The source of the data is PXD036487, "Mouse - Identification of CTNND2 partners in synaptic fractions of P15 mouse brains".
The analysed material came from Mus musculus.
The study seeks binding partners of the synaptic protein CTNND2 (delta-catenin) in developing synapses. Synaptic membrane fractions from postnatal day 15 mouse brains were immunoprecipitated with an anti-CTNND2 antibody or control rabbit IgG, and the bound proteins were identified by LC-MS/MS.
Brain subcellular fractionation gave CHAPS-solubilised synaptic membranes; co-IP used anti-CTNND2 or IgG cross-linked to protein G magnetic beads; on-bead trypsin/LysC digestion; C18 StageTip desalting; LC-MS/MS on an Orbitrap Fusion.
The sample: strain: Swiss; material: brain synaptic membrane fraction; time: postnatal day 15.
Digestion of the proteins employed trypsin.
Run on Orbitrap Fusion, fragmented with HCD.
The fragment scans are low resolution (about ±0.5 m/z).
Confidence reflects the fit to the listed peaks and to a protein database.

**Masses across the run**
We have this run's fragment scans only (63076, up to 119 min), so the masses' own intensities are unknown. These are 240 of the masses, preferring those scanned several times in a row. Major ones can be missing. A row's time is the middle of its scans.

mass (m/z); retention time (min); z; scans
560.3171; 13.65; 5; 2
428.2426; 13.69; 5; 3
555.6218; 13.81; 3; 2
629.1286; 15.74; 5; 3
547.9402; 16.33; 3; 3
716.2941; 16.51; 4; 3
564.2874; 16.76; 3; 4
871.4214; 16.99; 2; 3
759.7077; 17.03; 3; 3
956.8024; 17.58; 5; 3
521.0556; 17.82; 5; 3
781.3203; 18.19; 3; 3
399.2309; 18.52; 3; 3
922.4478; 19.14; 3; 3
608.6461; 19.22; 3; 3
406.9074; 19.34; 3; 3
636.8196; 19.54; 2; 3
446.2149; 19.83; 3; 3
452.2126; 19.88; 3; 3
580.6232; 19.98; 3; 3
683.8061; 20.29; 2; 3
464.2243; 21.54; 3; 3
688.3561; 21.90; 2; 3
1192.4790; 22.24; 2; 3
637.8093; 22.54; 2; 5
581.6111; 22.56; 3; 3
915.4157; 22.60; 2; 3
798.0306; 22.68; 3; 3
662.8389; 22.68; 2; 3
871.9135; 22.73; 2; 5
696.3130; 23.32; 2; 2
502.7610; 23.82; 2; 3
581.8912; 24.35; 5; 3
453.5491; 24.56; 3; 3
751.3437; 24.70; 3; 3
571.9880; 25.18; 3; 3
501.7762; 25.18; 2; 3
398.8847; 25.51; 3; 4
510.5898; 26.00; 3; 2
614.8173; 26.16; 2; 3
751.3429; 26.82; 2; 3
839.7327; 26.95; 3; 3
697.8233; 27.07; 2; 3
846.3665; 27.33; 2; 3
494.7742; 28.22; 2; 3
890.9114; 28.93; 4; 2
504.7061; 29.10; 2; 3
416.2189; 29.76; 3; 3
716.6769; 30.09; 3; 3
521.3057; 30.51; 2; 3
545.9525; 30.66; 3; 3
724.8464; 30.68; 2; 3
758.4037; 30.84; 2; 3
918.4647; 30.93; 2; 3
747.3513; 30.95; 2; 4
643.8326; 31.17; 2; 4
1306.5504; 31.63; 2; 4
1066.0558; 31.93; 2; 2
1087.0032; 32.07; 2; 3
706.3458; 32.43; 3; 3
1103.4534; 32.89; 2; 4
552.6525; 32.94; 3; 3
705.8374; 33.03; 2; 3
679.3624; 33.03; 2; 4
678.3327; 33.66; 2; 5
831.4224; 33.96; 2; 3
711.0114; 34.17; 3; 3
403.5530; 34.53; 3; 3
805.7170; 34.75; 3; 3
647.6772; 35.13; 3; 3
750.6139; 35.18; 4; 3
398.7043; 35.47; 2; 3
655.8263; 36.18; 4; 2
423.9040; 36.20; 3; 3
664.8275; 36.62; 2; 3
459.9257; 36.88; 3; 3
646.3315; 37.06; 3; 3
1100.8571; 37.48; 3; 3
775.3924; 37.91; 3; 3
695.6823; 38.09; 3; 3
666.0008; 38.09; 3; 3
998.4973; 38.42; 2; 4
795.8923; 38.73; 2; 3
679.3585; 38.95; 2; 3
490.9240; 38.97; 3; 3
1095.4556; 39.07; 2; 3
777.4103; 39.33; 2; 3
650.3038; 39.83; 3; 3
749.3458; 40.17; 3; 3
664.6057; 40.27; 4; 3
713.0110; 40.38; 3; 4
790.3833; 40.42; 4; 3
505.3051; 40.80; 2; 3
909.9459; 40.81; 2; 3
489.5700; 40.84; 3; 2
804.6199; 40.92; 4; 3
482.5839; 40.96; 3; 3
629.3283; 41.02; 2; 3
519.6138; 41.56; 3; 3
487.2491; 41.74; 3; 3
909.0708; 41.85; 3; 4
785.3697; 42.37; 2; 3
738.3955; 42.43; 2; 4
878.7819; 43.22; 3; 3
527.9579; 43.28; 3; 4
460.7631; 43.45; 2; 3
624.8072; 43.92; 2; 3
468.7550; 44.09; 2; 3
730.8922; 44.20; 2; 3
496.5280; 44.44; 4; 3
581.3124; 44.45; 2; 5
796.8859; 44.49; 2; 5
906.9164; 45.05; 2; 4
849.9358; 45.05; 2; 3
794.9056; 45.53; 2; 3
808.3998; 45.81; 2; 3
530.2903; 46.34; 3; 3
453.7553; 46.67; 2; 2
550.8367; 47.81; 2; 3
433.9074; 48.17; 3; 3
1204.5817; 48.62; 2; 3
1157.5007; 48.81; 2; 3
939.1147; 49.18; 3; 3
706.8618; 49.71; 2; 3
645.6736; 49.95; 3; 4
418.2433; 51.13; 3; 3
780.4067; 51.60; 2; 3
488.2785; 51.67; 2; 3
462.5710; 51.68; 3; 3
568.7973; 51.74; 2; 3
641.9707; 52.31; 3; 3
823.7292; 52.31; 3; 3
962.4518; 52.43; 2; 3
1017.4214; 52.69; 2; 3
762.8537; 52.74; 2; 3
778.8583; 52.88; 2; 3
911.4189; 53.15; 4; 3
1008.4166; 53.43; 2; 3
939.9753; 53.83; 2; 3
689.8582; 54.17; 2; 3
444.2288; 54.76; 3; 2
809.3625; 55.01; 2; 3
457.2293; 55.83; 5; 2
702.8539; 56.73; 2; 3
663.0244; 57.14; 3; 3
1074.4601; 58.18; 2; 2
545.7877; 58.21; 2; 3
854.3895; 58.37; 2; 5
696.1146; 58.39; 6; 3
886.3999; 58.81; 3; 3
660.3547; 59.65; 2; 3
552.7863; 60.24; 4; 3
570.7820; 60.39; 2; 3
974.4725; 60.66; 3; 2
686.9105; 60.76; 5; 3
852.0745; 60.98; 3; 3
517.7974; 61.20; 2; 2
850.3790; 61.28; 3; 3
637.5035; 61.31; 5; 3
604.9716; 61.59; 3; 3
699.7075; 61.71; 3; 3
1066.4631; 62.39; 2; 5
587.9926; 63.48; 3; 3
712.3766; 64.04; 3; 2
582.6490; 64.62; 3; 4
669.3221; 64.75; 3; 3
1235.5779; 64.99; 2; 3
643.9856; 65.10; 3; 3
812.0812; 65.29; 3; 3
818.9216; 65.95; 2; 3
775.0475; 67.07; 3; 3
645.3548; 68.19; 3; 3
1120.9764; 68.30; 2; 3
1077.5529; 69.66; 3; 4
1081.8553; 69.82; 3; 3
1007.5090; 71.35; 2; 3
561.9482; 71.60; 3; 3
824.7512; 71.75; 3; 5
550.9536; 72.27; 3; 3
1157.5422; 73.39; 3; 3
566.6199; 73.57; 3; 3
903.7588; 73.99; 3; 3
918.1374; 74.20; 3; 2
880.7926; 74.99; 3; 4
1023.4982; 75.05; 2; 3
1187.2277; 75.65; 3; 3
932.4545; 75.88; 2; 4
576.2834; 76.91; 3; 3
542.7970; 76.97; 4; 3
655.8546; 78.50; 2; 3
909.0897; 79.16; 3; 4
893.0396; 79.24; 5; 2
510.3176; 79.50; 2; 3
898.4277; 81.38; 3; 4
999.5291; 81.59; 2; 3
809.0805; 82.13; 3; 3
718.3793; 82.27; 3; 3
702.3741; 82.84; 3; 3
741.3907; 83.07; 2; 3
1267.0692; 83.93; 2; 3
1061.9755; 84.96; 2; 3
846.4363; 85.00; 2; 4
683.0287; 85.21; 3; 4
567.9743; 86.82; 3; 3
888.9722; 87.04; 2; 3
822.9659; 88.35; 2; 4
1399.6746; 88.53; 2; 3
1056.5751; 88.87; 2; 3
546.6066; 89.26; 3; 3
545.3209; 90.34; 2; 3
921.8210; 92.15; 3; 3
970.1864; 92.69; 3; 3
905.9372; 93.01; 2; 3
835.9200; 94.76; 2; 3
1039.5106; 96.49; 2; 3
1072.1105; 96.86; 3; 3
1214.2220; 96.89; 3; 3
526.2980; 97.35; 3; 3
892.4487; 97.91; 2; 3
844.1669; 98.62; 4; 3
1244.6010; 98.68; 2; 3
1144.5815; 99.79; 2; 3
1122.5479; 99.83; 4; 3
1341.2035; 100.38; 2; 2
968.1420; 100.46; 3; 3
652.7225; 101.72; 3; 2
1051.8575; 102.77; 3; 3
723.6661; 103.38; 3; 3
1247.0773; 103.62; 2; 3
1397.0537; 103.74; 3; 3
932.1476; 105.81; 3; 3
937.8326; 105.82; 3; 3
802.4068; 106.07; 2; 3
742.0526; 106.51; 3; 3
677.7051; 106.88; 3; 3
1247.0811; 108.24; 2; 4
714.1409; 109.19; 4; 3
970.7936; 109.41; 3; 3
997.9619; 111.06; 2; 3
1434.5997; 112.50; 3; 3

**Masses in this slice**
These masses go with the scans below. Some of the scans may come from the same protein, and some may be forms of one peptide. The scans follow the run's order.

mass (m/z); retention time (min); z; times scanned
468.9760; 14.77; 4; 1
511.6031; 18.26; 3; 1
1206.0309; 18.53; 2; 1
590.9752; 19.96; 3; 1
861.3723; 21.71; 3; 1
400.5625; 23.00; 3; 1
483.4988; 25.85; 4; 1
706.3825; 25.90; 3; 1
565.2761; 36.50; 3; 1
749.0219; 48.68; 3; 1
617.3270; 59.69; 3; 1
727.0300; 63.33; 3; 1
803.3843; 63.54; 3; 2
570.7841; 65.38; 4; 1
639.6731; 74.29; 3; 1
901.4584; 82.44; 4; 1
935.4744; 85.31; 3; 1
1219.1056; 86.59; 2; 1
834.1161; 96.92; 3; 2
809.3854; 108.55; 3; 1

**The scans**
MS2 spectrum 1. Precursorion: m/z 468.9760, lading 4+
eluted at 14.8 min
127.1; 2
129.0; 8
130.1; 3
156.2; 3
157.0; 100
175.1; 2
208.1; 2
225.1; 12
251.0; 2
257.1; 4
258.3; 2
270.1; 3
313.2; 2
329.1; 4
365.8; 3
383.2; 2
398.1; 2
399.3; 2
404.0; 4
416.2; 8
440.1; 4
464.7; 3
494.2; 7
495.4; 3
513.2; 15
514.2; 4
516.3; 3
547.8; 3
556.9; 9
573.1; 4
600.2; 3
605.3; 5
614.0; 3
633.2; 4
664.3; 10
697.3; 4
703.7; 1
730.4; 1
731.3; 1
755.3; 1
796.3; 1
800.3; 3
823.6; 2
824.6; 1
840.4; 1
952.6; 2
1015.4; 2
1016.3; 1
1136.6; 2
Matches:
* SHPGDLGPPSKDGDPSGPR	very high
From: Microtubule-associated serine/threonine-protein kinase 1 (Mast1, Q9R1L5)
Explained peaks: 175.1 is y1; 329.1 is y3; 416.2 is y4; 513.2 is y5; 257.1 is y5^2; 800.3 is y8; 1015.4 is y10; 556.9 is y11^2; 605.3 is y12^2; 225.1 is b2; 494.2 is b5; 664.3 is b7; 157.0 is y1-H2O; 399.3 is y4-NH3; 547.8 is y11-H2O^2; 514.2 is y5 13C; 1016.3 is y10 13C

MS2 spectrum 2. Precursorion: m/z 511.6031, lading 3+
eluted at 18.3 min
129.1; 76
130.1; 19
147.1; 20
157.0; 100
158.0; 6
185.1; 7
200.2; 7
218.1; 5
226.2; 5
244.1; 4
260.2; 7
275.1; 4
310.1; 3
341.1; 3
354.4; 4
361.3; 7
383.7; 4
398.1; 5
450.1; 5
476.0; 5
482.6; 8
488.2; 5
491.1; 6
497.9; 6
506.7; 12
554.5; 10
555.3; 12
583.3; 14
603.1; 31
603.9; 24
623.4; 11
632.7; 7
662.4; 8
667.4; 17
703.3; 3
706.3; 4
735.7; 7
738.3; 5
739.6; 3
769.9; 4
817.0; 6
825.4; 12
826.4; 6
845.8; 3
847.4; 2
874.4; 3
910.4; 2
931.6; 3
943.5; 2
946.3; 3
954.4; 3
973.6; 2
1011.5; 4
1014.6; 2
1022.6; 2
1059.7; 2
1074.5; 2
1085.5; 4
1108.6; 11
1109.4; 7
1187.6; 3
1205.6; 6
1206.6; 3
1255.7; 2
Matches:
* AKKPPGESDFDTIK	very high
From: Microtubule-associated serine/threonine-protein kinase 1 (Mast1, Q9R1L5)
Explained peaks: 147.1 is y1; 260.2 is y2; 361.3 is y3; 623.4 is y5; 738.3 is y6; 825.4 is y7; 954.4 is y8; 1011.5 is y9; 506.7 is y9^2; 1108.6 is y10; 554.5 is y10^2; 1205.6 is y11; 603.1 is y11^2; 667.4 is y12^2; 200.2 is b2; 398.1 is b8^2; 910.4 is b9; 129.1 is y1-H2O; 1187.6 is y11-H2O; 826.4 is y7 13C; 1109.4 is y10 13C; 1206.6 is y11 13C

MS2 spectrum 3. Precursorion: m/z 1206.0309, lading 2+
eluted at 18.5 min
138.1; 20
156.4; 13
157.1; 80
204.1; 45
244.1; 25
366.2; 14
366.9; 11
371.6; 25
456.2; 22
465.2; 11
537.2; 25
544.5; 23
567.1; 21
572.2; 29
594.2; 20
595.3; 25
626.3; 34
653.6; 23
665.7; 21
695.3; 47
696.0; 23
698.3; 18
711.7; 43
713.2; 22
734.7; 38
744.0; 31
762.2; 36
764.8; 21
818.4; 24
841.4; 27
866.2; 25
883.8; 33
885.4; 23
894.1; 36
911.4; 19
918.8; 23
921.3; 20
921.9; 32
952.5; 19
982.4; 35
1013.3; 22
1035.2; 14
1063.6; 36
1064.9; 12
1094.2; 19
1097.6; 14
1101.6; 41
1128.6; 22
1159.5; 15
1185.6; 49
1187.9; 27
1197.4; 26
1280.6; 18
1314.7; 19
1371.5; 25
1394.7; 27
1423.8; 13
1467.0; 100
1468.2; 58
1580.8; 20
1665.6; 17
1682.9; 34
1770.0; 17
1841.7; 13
Matches:
* NEGEAAASTGGPPSGSSASTTSSSSAR	high
From: Cyclin-dependent kinase 5 activator 2 (Cdk5r2, O35926)
Explained peaks: 594.2 is y6; 695.3 is y7; 1128.6 is y12; 1185.6 is y13; 1467.0 is y16; 762.2 is y17^2; 1580.8 is y18; 841.4 is y19^2; 244.1 is b2; 572.2 is b6; 157.1 is y1-H2O; 626.3 is b7-NH3; 713.2 is b8-NH3; 544.5 is a6; 1197.4 is prec-H2O^2; 1468.2 is y16 13C

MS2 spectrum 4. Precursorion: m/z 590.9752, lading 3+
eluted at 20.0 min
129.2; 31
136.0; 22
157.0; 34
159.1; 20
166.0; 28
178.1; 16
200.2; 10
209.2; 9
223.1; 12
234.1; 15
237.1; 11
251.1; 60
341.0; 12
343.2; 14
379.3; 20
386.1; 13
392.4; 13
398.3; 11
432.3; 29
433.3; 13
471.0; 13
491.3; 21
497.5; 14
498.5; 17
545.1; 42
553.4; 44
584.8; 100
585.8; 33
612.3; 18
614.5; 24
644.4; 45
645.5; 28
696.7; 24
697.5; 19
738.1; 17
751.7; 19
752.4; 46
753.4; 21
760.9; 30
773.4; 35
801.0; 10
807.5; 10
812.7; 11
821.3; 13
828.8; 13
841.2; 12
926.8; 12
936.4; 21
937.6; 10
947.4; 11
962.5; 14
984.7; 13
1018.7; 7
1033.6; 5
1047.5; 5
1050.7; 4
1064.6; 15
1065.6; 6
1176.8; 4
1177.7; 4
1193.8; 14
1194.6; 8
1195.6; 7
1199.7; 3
Matches:
* LHQAKEQYEVLQER	very high
From: Microtubule-actin cross-linking factor 1, isoforms 1/2/3/4 (Macf1, Q9QXZ0)
Explained peaks: 432.3 is y3; 545.1 is y4; 644.4 is y5; 773.4 is y6; 936.4 is y7; 1064.6 is y8; 1193.8 is y9; 760.9 is y12^2; 553.4 is y13^3; 251.1 is b2; 379.3 is b3; 157.0 is y1-H2O; 1047.5 is y8-NH3; 1176.8 is y9-NH3; 223.1 is a2; 136.0 is immonium Y; 937.6 is y7 13C; 1065.6 is y8 13C; 1194.6 is y9 13C

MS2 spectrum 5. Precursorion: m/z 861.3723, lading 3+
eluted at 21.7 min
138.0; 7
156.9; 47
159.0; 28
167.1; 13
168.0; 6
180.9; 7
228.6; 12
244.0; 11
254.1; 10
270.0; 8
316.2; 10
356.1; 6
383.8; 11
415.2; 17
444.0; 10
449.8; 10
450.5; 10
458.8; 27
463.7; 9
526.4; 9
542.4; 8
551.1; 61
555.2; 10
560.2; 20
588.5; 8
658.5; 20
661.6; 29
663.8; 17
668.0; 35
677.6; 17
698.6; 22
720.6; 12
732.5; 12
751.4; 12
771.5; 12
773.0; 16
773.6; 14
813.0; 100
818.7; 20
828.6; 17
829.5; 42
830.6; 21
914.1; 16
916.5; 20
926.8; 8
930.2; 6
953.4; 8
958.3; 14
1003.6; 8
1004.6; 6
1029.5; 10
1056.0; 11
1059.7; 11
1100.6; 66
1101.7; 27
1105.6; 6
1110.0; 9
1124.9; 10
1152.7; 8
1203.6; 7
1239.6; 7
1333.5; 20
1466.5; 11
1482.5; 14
Matches:
* SSSSASQSNHSCTSMPSSPATPASGTK	high
From: Microtubule-actin cross-linking factor 1, isoforms 1/2/3/4 (Macf1, Q9QXZ0)
Explained peaks: 560.2 is y6; 661.6 is y7; 732.5 is y8; 829.5 is y9; 415.2 is y9^2; 916.5 is y10; 458.8 is y10^2; 1003.6 is y11; 1100.6 is y12; 551.1 is y12^2; 1482.5 is b15; 1029.5 is y21-H2O^2; 156.9 is b2-H2O; 244.0 is b3-H2O; 1333.5 is b14-H2O; 830.6 is y9 13C; 1004.6 is y11 13C; 1101.7 is y12 13C

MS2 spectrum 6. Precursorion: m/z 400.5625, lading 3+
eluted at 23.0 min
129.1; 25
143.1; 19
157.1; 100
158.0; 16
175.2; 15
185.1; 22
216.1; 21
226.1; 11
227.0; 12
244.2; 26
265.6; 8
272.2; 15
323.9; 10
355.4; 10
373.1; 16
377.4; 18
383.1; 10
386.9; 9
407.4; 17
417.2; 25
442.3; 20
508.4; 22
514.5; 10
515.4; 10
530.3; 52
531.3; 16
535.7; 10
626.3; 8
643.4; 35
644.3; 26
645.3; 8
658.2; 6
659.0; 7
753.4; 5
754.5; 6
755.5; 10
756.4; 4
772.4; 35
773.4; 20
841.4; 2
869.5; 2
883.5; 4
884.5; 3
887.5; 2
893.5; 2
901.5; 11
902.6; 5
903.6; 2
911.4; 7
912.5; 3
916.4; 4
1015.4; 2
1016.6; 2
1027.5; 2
Matches:
* ALNEEIINRK	very high
From: Microtubule-actin cross-linking factor 1, isoforms 1/2/3/4 (Macf1, Q9QXZ0)
Explained peaks: 417.2 is y3; 530.3 is y4; 265.6 is y4^2; 643.4 is y5; 772.4 is y6; 386.9 is y6^2; 901.5 is y7; 1015.4 is y8; 508.4 is y8^2; 185.1 is b2; 129.1 is y1-H2O; 626.3 is y5-NH3; 754.5 is y6-H2O; 883.5 is y7-H2O; 442.3 is y7-H2O^2; 383.1 is b7-H2O^2; 157.1 is a2; 531.3 is y4 13C; 773.4 is y6 13C; 902.6 is y7 13C

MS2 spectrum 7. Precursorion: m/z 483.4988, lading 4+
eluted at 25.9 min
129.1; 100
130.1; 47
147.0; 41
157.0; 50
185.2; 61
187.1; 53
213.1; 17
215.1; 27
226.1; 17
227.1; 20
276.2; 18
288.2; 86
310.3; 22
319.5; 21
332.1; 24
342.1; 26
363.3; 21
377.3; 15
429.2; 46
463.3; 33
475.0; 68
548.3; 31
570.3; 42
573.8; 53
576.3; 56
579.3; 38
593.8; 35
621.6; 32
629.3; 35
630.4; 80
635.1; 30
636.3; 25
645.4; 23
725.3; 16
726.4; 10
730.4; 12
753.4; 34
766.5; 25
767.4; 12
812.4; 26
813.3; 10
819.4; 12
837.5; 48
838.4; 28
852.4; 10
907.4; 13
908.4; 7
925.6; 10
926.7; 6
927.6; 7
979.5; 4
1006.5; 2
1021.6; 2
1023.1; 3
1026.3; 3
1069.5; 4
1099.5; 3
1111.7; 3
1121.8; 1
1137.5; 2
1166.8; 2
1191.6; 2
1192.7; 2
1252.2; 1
Matches:
* RQGSFSEDVISHKGDLR	very high
From: Microtubule-actin cross-linking factor 1, isoforms 1/2/3/4 (Macf1, Q9QXZ0)
Explained peaks: 288.2 is y2; 725.3 is y6; 363.3 is y6^2; 812.4 is y7; 925.6 is y8; 463.3 is y8^2; 570.3 is y10^2; 635.1 is y11^2; 342.1 is b3; 429.2 is b4; 215.1 is b4^2; 576.3 is b5; 332.1 is b6^2; 907.4 is b8; 1006.5 is b9; 157.0 is y1-H2O; 645.4 is b6-H2O; 129.1 is a1; 726.4 is y6 13C; 813.3 is y7 13C; 926.7 is y8 13C

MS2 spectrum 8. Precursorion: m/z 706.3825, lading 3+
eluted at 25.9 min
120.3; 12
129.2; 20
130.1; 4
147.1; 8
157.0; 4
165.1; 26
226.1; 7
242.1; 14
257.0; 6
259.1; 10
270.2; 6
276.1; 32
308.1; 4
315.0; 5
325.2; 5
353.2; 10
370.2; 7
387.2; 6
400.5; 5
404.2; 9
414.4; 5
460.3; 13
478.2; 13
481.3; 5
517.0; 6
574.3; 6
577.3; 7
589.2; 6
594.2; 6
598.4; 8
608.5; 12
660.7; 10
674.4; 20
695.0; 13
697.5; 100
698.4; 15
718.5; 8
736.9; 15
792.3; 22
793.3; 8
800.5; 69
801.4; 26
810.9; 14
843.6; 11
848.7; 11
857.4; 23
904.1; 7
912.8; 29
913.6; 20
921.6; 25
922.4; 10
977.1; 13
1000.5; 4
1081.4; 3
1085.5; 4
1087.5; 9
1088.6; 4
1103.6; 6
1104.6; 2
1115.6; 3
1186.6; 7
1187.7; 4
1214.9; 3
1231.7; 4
Matches:
* FQQLQLQQQEKESNLKK	very high
From: Microtubule-actin cross-linking factor 1, isoforms 1/2/3/4 (Macf1, Q9QXZ0)
Explained peaks: 147.1 is y1; 589.2 is y5; 718.5 is y6; 1103.6 is y9; 1231.7 is y10; 736.9 is y12^2; 857.4 is y14^2; 921.6 is y15^2; 276.1 is b2; 404.2 is b3; 129.2 is y1-H2O; 848.7 is y14-H2O^2; 387.2 is b3-NH3; 259.1 is b2-NH3 or b4^2; 1104.6 is y9 13C

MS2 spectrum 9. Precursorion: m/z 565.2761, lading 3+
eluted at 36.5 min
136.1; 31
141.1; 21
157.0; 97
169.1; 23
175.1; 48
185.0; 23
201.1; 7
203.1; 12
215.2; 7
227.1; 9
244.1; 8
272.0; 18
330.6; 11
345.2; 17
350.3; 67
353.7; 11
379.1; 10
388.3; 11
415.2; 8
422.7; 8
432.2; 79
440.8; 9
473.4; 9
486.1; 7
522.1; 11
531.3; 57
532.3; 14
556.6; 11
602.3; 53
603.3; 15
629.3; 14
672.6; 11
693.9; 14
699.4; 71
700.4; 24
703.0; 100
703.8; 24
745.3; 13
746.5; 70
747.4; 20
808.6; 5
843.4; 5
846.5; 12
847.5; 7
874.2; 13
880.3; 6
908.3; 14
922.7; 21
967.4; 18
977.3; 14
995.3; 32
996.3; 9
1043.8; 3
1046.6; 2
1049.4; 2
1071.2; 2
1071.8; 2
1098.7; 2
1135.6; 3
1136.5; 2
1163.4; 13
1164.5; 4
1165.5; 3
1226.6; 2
Matches:
* DSSPSRDYSPAVSGLR	very high
From: Microtubule-associated serine/threonine-protein kinase 1 (Mast1, Q9R1L5)
Explained peaks: 175.1 is y1; 345.2 is y3; 432.2 is y4; 531.3 is y5; 602.3 is y6; 699.4 is y7; 350.3 is y7^2; 703.0 is y13^2; 746.5 is y14^2; 203.1 is b2; 745.3 is b7; 908.3 is b8; 995.3 is b9; 1163.4 is b11; 415.2 is y4-NH3; 1046.6 is y10-H2O; 693.9 is y13-H2O^2; 185.0 is b2-H2O; 272.0 is b3-H2O; 880.3 is a8; 136.1 is immonium Y; 532.3 is y5 13C; 603.3 is y6 13C; 700.4 is y7 13C; 996.3 is b9 13C; 1164.5 is b11 13C

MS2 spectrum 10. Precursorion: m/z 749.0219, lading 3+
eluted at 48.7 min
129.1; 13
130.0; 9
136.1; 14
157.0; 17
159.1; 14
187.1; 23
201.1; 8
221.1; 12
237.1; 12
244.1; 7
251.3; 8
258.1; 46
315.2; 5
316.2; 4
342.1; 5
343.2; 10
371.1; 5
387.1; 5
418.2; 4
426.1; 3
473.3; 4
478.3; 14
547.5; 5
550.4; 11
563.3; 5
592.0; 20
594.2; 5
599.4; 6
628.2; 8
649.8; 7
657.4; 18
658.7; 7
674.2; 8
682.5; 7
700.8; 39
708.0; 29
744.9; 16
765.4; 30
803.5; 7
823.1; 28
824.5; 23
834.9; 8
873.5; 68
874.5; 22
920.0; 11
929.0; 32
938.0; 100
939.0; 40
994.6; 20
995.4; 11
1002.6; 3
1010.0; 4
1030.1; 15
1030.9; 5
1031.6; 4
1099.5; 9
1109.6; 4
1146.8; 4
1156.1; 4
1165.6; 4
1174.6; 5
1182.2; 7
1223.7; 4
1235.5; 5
Matches:
* GEAIETDDTMGGIPAVNGRGER	very high
From: Phosphatidylinositol 4-phosphate 5-kinase type-1 gamma (Pip5k1c, O70161)
Explained peaks: 478.3 is y9^2; 563.3 is y11^2; 592.0 is y12^2; 657.4 is y13^2; 708.0 is y14^2; 765.4 is y15^2; 823.1 is y16^2; 873.5 is y17^2; 938.0 is y18^2; 994.6 is y19^2; 1030.1 is y20^2; 187.1 is b2; 258.1 is b3; 371.1 is b4; 157.0 is y1-H2O; 1165.6 is y12-NH3; 929.0 is y18-H2O^2; 159.1 is a2; 343.2 is y3-H2O or a4

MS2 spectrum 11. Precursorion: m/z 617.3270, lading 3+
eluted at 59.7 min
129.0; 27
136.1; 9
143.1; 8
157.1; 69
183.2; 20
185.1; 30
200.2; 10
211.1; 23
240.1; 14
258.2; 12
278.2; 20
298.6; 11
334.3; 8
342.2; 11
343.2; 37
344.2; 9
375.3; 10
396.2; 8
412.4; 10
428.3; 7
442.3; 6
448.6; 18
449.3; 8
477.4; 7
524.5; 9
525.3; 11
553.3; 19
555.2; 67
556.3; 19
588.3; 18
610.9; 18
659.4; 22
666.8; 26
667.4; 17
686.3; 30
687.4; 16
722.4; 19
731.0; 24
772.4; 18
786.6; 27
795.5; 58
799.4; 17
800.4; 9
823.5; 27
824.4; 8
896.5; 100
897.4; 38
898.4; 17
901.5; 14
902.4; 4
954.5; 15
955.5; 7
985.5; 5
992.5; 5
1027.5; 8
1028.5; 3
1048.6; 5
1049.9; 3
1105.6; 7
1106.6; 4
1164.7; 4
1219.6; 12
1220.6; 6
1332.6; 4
Matches:
* GLKEPVAQMPLMPDAPR	very high
From: Microtubule-associated serine/threonine-protein kinase 1 (Mast1, Q9R1L5)
Explained peaks: 343.2 is y3; 555.2 is y5; 278.2 is y5^2; 686.3 is y6; 799.4 is y7; 896.5 is y8; 448.6 is y8^2; 1027.5 is y9; 428.3 is b4; 525.3 is b5; 823.5 is b8; 412.4 is b8^2; 954.5 is b9; 1164.7 is b11; 157.1 is y1-H2O; 143.1 is a2; 667.4 is a7; 556.3 is y5 13C; 687.4 is y6 13C; 800.4 is y7 13C; 824.4 is b8 13C; 897.4 is y8 13C; 955.5 is b9 13C; 1028.5 is y9 13C

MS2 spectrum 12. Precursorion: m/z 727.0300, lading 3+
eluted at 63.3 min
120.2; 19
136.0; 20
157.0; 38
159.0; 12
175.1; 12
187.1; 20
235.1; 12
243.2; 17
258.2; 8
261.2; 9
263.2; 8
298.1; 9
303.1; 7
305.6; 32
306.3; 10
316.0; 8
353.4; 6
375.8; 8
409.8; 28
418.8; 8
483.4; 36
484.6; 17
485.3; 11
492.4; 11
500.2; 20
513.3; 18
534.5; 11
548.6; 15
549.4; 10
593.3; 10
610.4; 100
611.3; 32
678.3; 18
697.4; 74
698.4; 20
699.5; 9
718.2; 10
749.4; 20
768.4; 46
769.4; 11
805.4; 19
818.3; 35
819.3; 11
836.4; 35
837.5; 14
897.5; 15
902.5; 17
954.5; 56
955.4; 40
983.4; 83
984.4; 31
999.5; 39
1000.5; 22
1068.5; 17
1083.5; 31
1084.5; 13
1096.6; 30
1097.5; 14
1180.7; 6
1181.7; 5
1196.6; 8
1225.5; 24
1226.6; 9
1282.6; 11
Matches:
* RFSASEASFLEGEASPPLGAR	very high
From: Microtubule-associated serine/threonine-protein kinase 1 (Mast1, Q9R1L5)
Explained peaks: 175.1 is y1; 303.1 is y3; 513.3 is y5; 610.4 is y6; 305.6 is y6^2; 697.4 is y7; 768.4 is y8; 897.5 is y9; 954.5 is y10; 1083.5 is y11; 1196.6 is y12; 678.3 is b6; 749.4 is b7; 836.4 is b8; 418.8 is b8^2; 983.4 is b9; 492.4 is b9^2; 1096.6 is b10; 1225.5 is b11; 1282.6 is b12; 593.3 is y6-NH3; 818.3 is b8-H2O; 120.2 is immonium F; 611.3 is y6 13C; 698.4 is y7 13C; 769.4 is y8 13C; 837.5 is b8 13C; 955.4 is y10 13C; 984.4 is b9 13C; 1084.5 is y11 13C; 1097.5 is b10 13C; 1226.6 is b11 13C

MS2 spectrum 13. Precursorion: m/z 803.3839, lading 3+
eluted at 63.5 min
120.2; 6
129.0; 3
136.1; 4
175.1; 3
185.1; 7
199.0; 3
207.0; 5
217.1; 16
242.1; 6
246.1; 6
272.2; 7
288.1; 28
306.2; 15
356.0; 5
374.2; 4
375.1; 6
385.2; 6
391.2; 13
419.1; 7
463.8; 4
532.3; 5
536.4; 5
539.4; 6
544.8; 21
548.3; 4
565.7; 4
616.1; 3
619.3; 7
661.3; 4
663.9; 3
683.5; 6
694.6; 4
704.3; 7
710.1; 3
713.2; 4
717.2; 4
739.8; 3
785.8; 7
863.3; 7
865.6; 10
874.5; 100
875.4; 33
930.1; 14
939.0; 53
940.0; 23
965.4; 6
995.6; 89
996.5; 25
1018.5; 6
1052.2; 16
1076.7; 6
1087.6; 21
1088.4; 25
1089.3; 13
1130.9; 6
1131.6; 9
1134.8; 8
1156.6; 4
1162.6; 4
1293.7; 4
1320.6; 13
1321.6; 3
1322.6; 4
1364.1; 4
Matches:
* FSALLEPSRFTAPQEDEDEAR	very high
From: Microtubule-associated serine/threonine-protein kinase 1 (Mast1, Q9R1L5)
Explained peaks: 175.1 is y1; 246.1 is y2; 375.1 is y3; 619.3 is y5; 863.3 is y7; 1088.4 is y9; 544.8 is y9^2; 704.3 is y12^2; 874.5 is y15^2; 939.0 is y16^2; 995.6 is y17^2; 1052.2 is y18^2; 1087.6 is y19^2; 306.2 is b3; 419.1 is b4; 532.3 is b5; 661.3 is b6; 1320.6 is b12; 865.6 is y15-H2O^2; 930.1 is y16-H2O^2; 217.1 is b2-H2O; 288.1 is b3-H2O; 391.2 is a4; 1089.3 is y9 13C; 1321.6 is b12 13C

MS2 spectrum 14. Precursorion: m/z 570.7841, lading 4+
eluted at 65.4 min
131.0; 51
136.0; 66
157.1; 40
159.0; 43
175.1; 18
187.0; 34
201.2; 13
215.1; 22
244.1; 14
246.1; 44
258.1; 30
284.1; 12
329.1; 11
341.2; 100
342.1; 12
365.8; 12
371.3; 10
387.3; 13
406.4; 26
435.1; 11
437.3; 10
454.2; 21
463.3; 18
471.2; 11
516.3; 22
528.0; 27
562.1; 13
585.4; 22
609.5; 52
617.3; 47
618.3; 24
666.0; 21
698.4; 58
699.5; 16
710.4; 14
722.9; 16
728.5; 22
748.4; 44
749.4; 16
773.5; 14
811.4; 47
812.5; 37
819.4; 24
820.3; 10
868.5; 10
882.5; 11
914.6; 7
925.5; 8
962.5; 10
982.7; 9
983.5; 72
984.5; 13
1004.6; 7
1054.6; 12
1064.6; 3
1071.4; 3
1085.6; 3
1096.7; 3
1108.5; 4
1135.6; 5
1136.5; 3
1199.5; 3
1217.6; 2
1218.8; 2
Matches:
* MGLMSLTTNLYEGHIEKDAR via the M+1 peak	very high
From: Microtubule-associated serine/threonine-protein kinase 1 (Mast1, Q9R1L5)
Explained peaks: 175.1 is y1; 246.1 is y2; 868.5 is y7; 925.5 is y8; 463.3 is y8^2; 1054.6 is y9; 528.0 is y9^2; 1217.6 is y10; 609.5 is y10^2; 666.0 is y11^2; 722.9 is y12^2; 773.5 is y13^2; 516.3 is y13^3; 157.1 is y1-H2O; 1199.5 is y10-H2O; 284.1 is b3-H2O; 136.0 is immonium Y

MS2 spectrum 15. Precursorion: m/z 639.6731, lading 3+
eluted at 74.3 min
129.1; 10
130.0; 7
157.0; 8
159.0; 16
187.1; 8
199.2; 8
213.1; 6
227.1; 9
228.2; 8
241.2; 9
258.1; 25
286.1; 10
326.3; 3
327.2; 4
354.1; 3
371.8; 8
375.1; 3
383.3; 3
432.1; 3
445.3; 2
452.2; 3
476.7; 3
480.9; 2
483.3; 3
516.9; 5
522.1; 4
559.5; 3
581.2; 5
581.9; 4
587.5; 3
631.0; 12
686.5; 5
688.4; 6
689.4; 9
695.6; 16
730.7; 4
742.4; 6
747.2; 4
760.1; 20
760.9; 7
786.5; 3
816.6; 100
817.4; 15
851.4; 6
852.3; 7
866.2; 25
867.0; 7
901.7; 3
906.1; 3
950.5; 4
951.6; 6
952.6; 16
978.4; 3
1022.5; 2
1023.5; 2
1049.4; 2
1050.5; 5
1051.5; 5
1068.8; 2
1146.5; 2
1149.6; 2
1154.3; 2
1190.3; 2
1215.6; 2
Matches:
* WVLEEVEERTTLSGLR	very high
From: Microtubule-associated serine/threonine-protein kinase 1 (Mast1, Q9R1L5)
Explained peaks: 432.1 is y4; 452.2 is y8^2; 516.9 is y9^2; 581.2 is y10^2; 631.0 is y11^2; 695.6 is y12^2; 760.1 is y13^2; 816.6 is y14^2; 866.2 is y15^2; 286.1 is b2; 157.0 is y1-H2O; 327.2 is y3-H2O; 258.1 is a2; 159.0 is immonium W

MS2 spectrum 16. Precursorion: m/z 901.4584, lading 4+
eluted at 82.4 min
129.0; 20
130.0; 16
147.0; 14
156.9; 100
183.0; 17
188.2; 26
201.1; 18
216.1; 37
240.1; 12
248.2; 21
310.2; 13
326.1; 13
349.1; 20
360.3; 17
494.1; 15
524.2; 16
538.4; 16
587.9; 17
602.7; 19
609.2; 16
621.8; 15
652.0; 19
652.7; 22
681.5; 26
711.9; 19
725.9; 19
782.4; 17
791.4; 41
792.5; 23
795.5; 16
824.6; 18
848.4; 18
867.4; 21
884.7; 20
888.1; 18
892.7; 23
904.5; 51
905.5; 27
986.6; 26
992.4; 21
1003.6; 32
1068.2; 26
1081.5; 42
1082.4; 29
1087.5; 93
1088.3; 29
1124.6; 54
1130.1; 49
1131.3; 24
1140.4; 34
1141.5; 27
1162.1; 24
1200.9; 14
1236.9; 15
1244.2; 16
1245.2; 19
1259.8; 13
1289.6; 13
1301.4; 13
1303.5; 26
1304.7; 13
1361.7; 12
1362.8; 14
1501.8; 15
Matches:
* NTQGTTTSSHTSASADIEKAILEQQVLAEELTTK	very high
From: Microtubule-actin cross-linking factor 1, isoforms 1/2/3/4 (Macf1, Q9QXZ0)
Explained peaks: 147.0 is y1; 248.2 is y2; 349.1 is y3; 791.4 is y7; 904.5 is y8; 1003.6 is y9; 1259.8 is y11; 1501.8 is y13; 1200.9 is y22^2; 1244.2 is y23^2; 1087.5 is y31^3; 1130.1 is y32^3; 216.1 is b2; 1361.7 is b14; 681.5 is b14^2; 782.4 is b23^3; 1236.9 is b24^2; 326.1 is b3-H2O; 188.2 is a2; 986.6 is y9-NH3 or b20-NH3^2; 792.5 is y7 13C; 905.5 is y8 13C

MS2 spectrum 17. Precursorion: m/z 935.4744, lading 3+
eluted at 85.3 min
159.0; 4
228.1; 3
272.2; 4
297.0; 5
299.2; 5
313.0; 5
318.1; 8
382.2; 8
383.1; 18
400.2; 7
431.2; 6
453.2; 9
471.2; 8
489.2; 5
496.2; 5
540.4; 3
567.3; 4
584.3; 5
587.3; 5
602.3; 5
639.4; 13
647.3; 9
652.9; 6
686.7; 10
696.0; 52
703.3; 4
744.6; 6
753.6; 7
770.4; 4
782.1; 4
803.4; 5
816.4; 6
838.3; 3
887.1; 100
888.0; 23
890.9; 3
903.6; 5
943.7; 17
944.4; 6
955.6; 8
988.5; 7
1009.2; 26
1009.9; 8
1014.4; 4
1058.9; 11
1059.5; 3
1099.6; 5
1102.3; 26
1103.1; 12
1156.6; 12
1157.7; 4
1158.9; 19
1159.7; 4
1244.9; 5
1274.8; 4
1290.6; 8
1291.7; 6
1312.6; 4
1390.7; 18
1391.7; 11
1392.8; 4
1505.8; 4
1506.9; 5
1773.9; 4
Matches:
* SASATALSVMIPAVDPHGGSPLASPMSPR	very high
From: Microtubule-associated serine/threonine-protein kinase 1 (Mast1, Q9R1L5)
Explained peaks: 272.2 is y2; 587.3 is y5; 955.6 is y9; 1099.6 is y11; 1156.6 is y12; 647.3 is y13^2; 1390.7 is y14; 696.0 is y14^2; 1505.8 is y15; 753.6 is y15^2; 887.1 is y18^2; 943.7 is y19^2; 1009.2 is y20^2; 1058.9 is y21^2; 1102.3 is y22^2; 1158.9 is y23^2; 1244.9 is y25^2; 159.0 is b2; 489.2 is b6; 602.3 is b7; 744.6 is y15-H2O^2; 228.1 is b3-H2O; 299.2 is b4-H2O; 400.2 is b5-H2O; 471.2 is b6-H2O; 584.3 is b7-H2O; 770.4 is b9-H2O; 1157.7 is y12 13C; 1391.7 is y14 13C

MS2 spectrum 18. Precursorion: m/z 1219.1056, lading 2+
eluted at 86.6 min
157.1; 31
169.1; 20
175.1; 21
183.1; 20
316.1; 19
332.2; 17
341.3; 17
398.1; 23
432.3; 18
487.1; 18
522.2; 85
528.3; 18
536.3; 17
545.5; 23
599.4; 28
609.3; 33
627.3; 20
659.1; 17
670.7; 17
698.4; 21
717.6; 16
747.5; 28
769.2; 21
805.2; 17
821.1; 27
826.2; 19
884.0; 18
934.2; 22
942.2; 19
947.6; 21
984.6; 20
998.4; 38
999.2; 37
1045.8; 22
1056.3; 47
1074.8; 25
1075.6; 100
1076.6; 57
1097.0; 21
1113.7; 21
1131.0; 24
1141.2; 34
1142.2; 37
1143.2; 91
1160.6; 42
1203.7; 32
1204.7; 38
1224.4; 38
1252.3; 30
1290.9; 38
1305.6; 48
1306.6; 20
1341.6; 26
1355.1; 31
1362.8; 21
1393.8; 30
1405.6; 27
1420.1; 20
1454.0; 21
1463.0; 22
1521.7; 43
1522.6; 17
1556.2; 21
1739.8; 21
Matches:
* VASGQALAAFCLTEPSSGSDVASIR	high
From: Very long-chain specific acyl-CoA dehydrogenase, mitochondrial (Acadvl, P50544)
Explained peaks: 175.1 is y1; 545.5 is y5; 747.5 is y7; 1075.6 is y11; 1204.7 is y12; 1305.6 is y13; 1521.7 is y15; 1739.8 is y17; 998.4 is y20^2; 627.3 is b7; 698.4 is b8; 1362.8 is b14; 157.1 is y1-H2O; 528.3 is y5-NH3; 826.2 is y16-H2O^2; 609.3 is b7-H2O; 599.4 is a7; 1076.6 is y11 13C; 1306.6 is y13 13C; 1522.6 is y15 13C

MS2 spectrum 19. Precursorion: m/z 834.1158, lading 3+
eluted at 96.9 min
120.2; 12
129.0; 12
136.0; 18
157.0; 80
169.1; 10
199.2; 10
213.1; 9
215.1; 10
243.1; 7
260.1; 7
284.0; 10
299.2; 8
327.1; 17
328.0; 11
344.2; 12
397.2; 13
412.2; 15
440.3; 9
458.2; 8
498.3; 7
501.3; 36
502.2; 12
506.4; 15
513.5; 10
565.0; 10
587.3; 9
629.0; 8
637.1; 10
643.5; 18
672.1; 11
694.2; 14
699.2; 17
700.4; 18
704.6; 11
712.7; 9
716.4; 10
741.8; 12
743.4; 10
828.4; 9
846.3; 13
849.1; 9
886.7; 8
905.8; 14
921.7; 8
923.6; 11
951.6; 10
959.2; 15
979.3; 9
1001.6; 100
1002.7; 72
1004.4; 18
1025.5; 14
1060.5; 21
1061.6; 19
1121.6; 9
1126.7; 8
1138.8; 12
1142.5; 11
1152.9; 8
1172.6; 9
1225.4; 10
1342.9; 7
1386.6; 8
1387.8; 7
Matches:
* ITFPKEGDATPDNIPADIVFVLK	very high
From: DnaJ homolog subfamily B member 5 (Dnajb5, O89114)
Explained peaks: 260.1 is y2; 506.4 is y4; 1001.6 is y9; 501.3 is y9^2; 215.1 is b2; 587.3 is b5; 716.4 is b6; 1060.5 is b10; 637.1 is b12^2; 1386.6 is b13; 694.2 is b13^2; 129.0 is y1-H2O; 243.1 is y2-NH3; 700.4 is y6-H2O; 886.7 is y8-H2O; 344.2 is b3-H2O; 828.4 is prec-H2O^3; 120.2 is immonium F; 1002.7 is y9 13C; 1387.8 is b13 13C

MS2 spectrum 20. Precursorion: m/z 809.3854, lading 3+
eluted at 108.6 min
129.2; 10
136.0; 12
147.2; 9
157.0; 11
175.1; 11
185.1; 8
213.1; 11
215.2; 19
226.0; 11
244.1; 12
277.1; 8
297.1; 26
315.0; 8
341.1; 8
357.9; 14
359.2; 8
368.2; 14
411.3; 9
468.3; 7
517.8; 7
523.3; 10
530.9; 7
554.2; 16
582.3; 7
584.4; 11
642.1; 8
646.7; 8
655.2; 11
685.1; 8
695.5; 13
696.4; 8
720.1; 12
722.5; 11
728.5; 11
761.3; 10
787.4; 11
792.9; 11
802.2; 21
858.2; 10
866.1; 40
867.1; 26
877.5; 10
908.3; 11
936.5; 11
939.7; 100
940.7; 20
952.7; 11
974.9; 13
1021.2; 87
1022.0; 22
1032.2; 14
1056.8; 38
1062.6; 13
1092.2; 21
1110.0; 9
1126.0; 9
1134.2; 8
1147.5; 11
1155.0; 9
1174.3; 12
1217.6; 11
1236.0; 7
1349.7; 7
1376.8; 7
Matches:
* ENAAYFQFFSDARDLESFLR	very high
From: Microtubule-actin cross-linking factor 1, isoforms 1/2/3/4 (Macf1, Q9QXZ0)
Explained peaks: 175.1 is y1; 655.2 is y11^2; 802.2 is y13^2; 866.1 is y14^2; 939.7 is y15^2; 1021.2 is y16^2; 1056.8 is y17^2; 1092.2 is y18^2; 244.1 is b2; 315.0 is b3; 226.0 is b2-H2O; 297.1 is b3-H2O; 368.2 is b4-H2O; 728.5 is y12^2 or y18^3; 136.0 is immonium Y

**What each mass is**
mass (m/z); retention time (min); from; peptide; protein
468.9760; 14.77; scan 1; SHPGDLGPPSKDGDPSGPR; Mast1
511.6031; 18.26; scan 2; AKKPPGESDFDTIK; Mast1
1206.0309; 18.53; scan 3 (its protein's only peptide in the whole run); NEGEAAASTGGPPSGSSASTTSSSSAR; Cdk5r2 (rests on one peptide)
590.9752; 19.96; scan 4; LHQAKEQYEVLQER; Macf1
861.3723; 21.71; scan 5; SSSSASQSNHSCTSMPSSPATPASGTK; Macf1
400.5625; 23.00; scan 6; ALNEEIINRK; Macf1
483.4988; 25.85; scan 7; RQGSFSEDVISHKGDLR; Macf1
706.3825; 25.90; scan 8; FQQLQLQQQEKESNLKK; Macf1
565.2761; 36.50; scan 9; DSSPSRDYSPAVSGLR; Mast1
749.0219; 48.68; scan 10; GEAIETDDTMGGIPAVNGRGER; Pip5k1c
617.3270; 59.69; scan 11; GLKEPVAQMPLMPDAPR; Mast1
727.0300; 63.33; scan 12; RFSASEASFLEGEASPPLGAR; Mast1
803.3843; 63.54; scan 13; FSALLEPSRFTAPQEDEDEAR; Mast1
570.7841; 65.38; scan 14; MGLMSLTTNLYEGHIEKDAR via the M+1 peak; Mast1
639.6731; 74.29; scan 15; WVLEEVEERTTLSGLR; Mast1
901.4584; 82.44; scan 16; NTQGTTTSSHTSASADIEKAILEQQVLAEELTTK; Macf1
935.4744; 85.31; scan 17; SASATALSVMIPAVDPHGGSPLASPMSPR; Mast1
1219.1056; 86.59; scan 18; VASGQALAAFCLTEPSSGSDVASIR; Acadvl
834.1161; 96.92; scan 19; ITFPKEGDATPDNIPADIVFVLK; Dnajb5
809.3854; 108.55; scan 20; ENAAYFQFFSDARDLESFLR; Macf1

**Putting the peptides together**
- Scans 1, 2, 9, 11, 12, 13, 14, 15 and 17: 9 peptides of Microtubule-associated serine/threonine-protein kinase 1 (Mast1, Q9R1L5). These scans cover residues 367-380, 523-542, 777-797, 800-820, 861-879, 914-942, 952-967, 1460-1476 and 1481-1496 of its 1570 residues.
- Scans 4, 5, 6, 7, 8, 16 and 20: 7 peptides of Microtubule-actin cross-linking factor 1, isoforms 1/2/3/4 (Macf1, Q9QXZ0). These scans cover residues 784-803, 1444-1477, 3664-3677, 3886-3902, 4164-4180, 5457-5466 and 7200-7226 of its 7354 residues.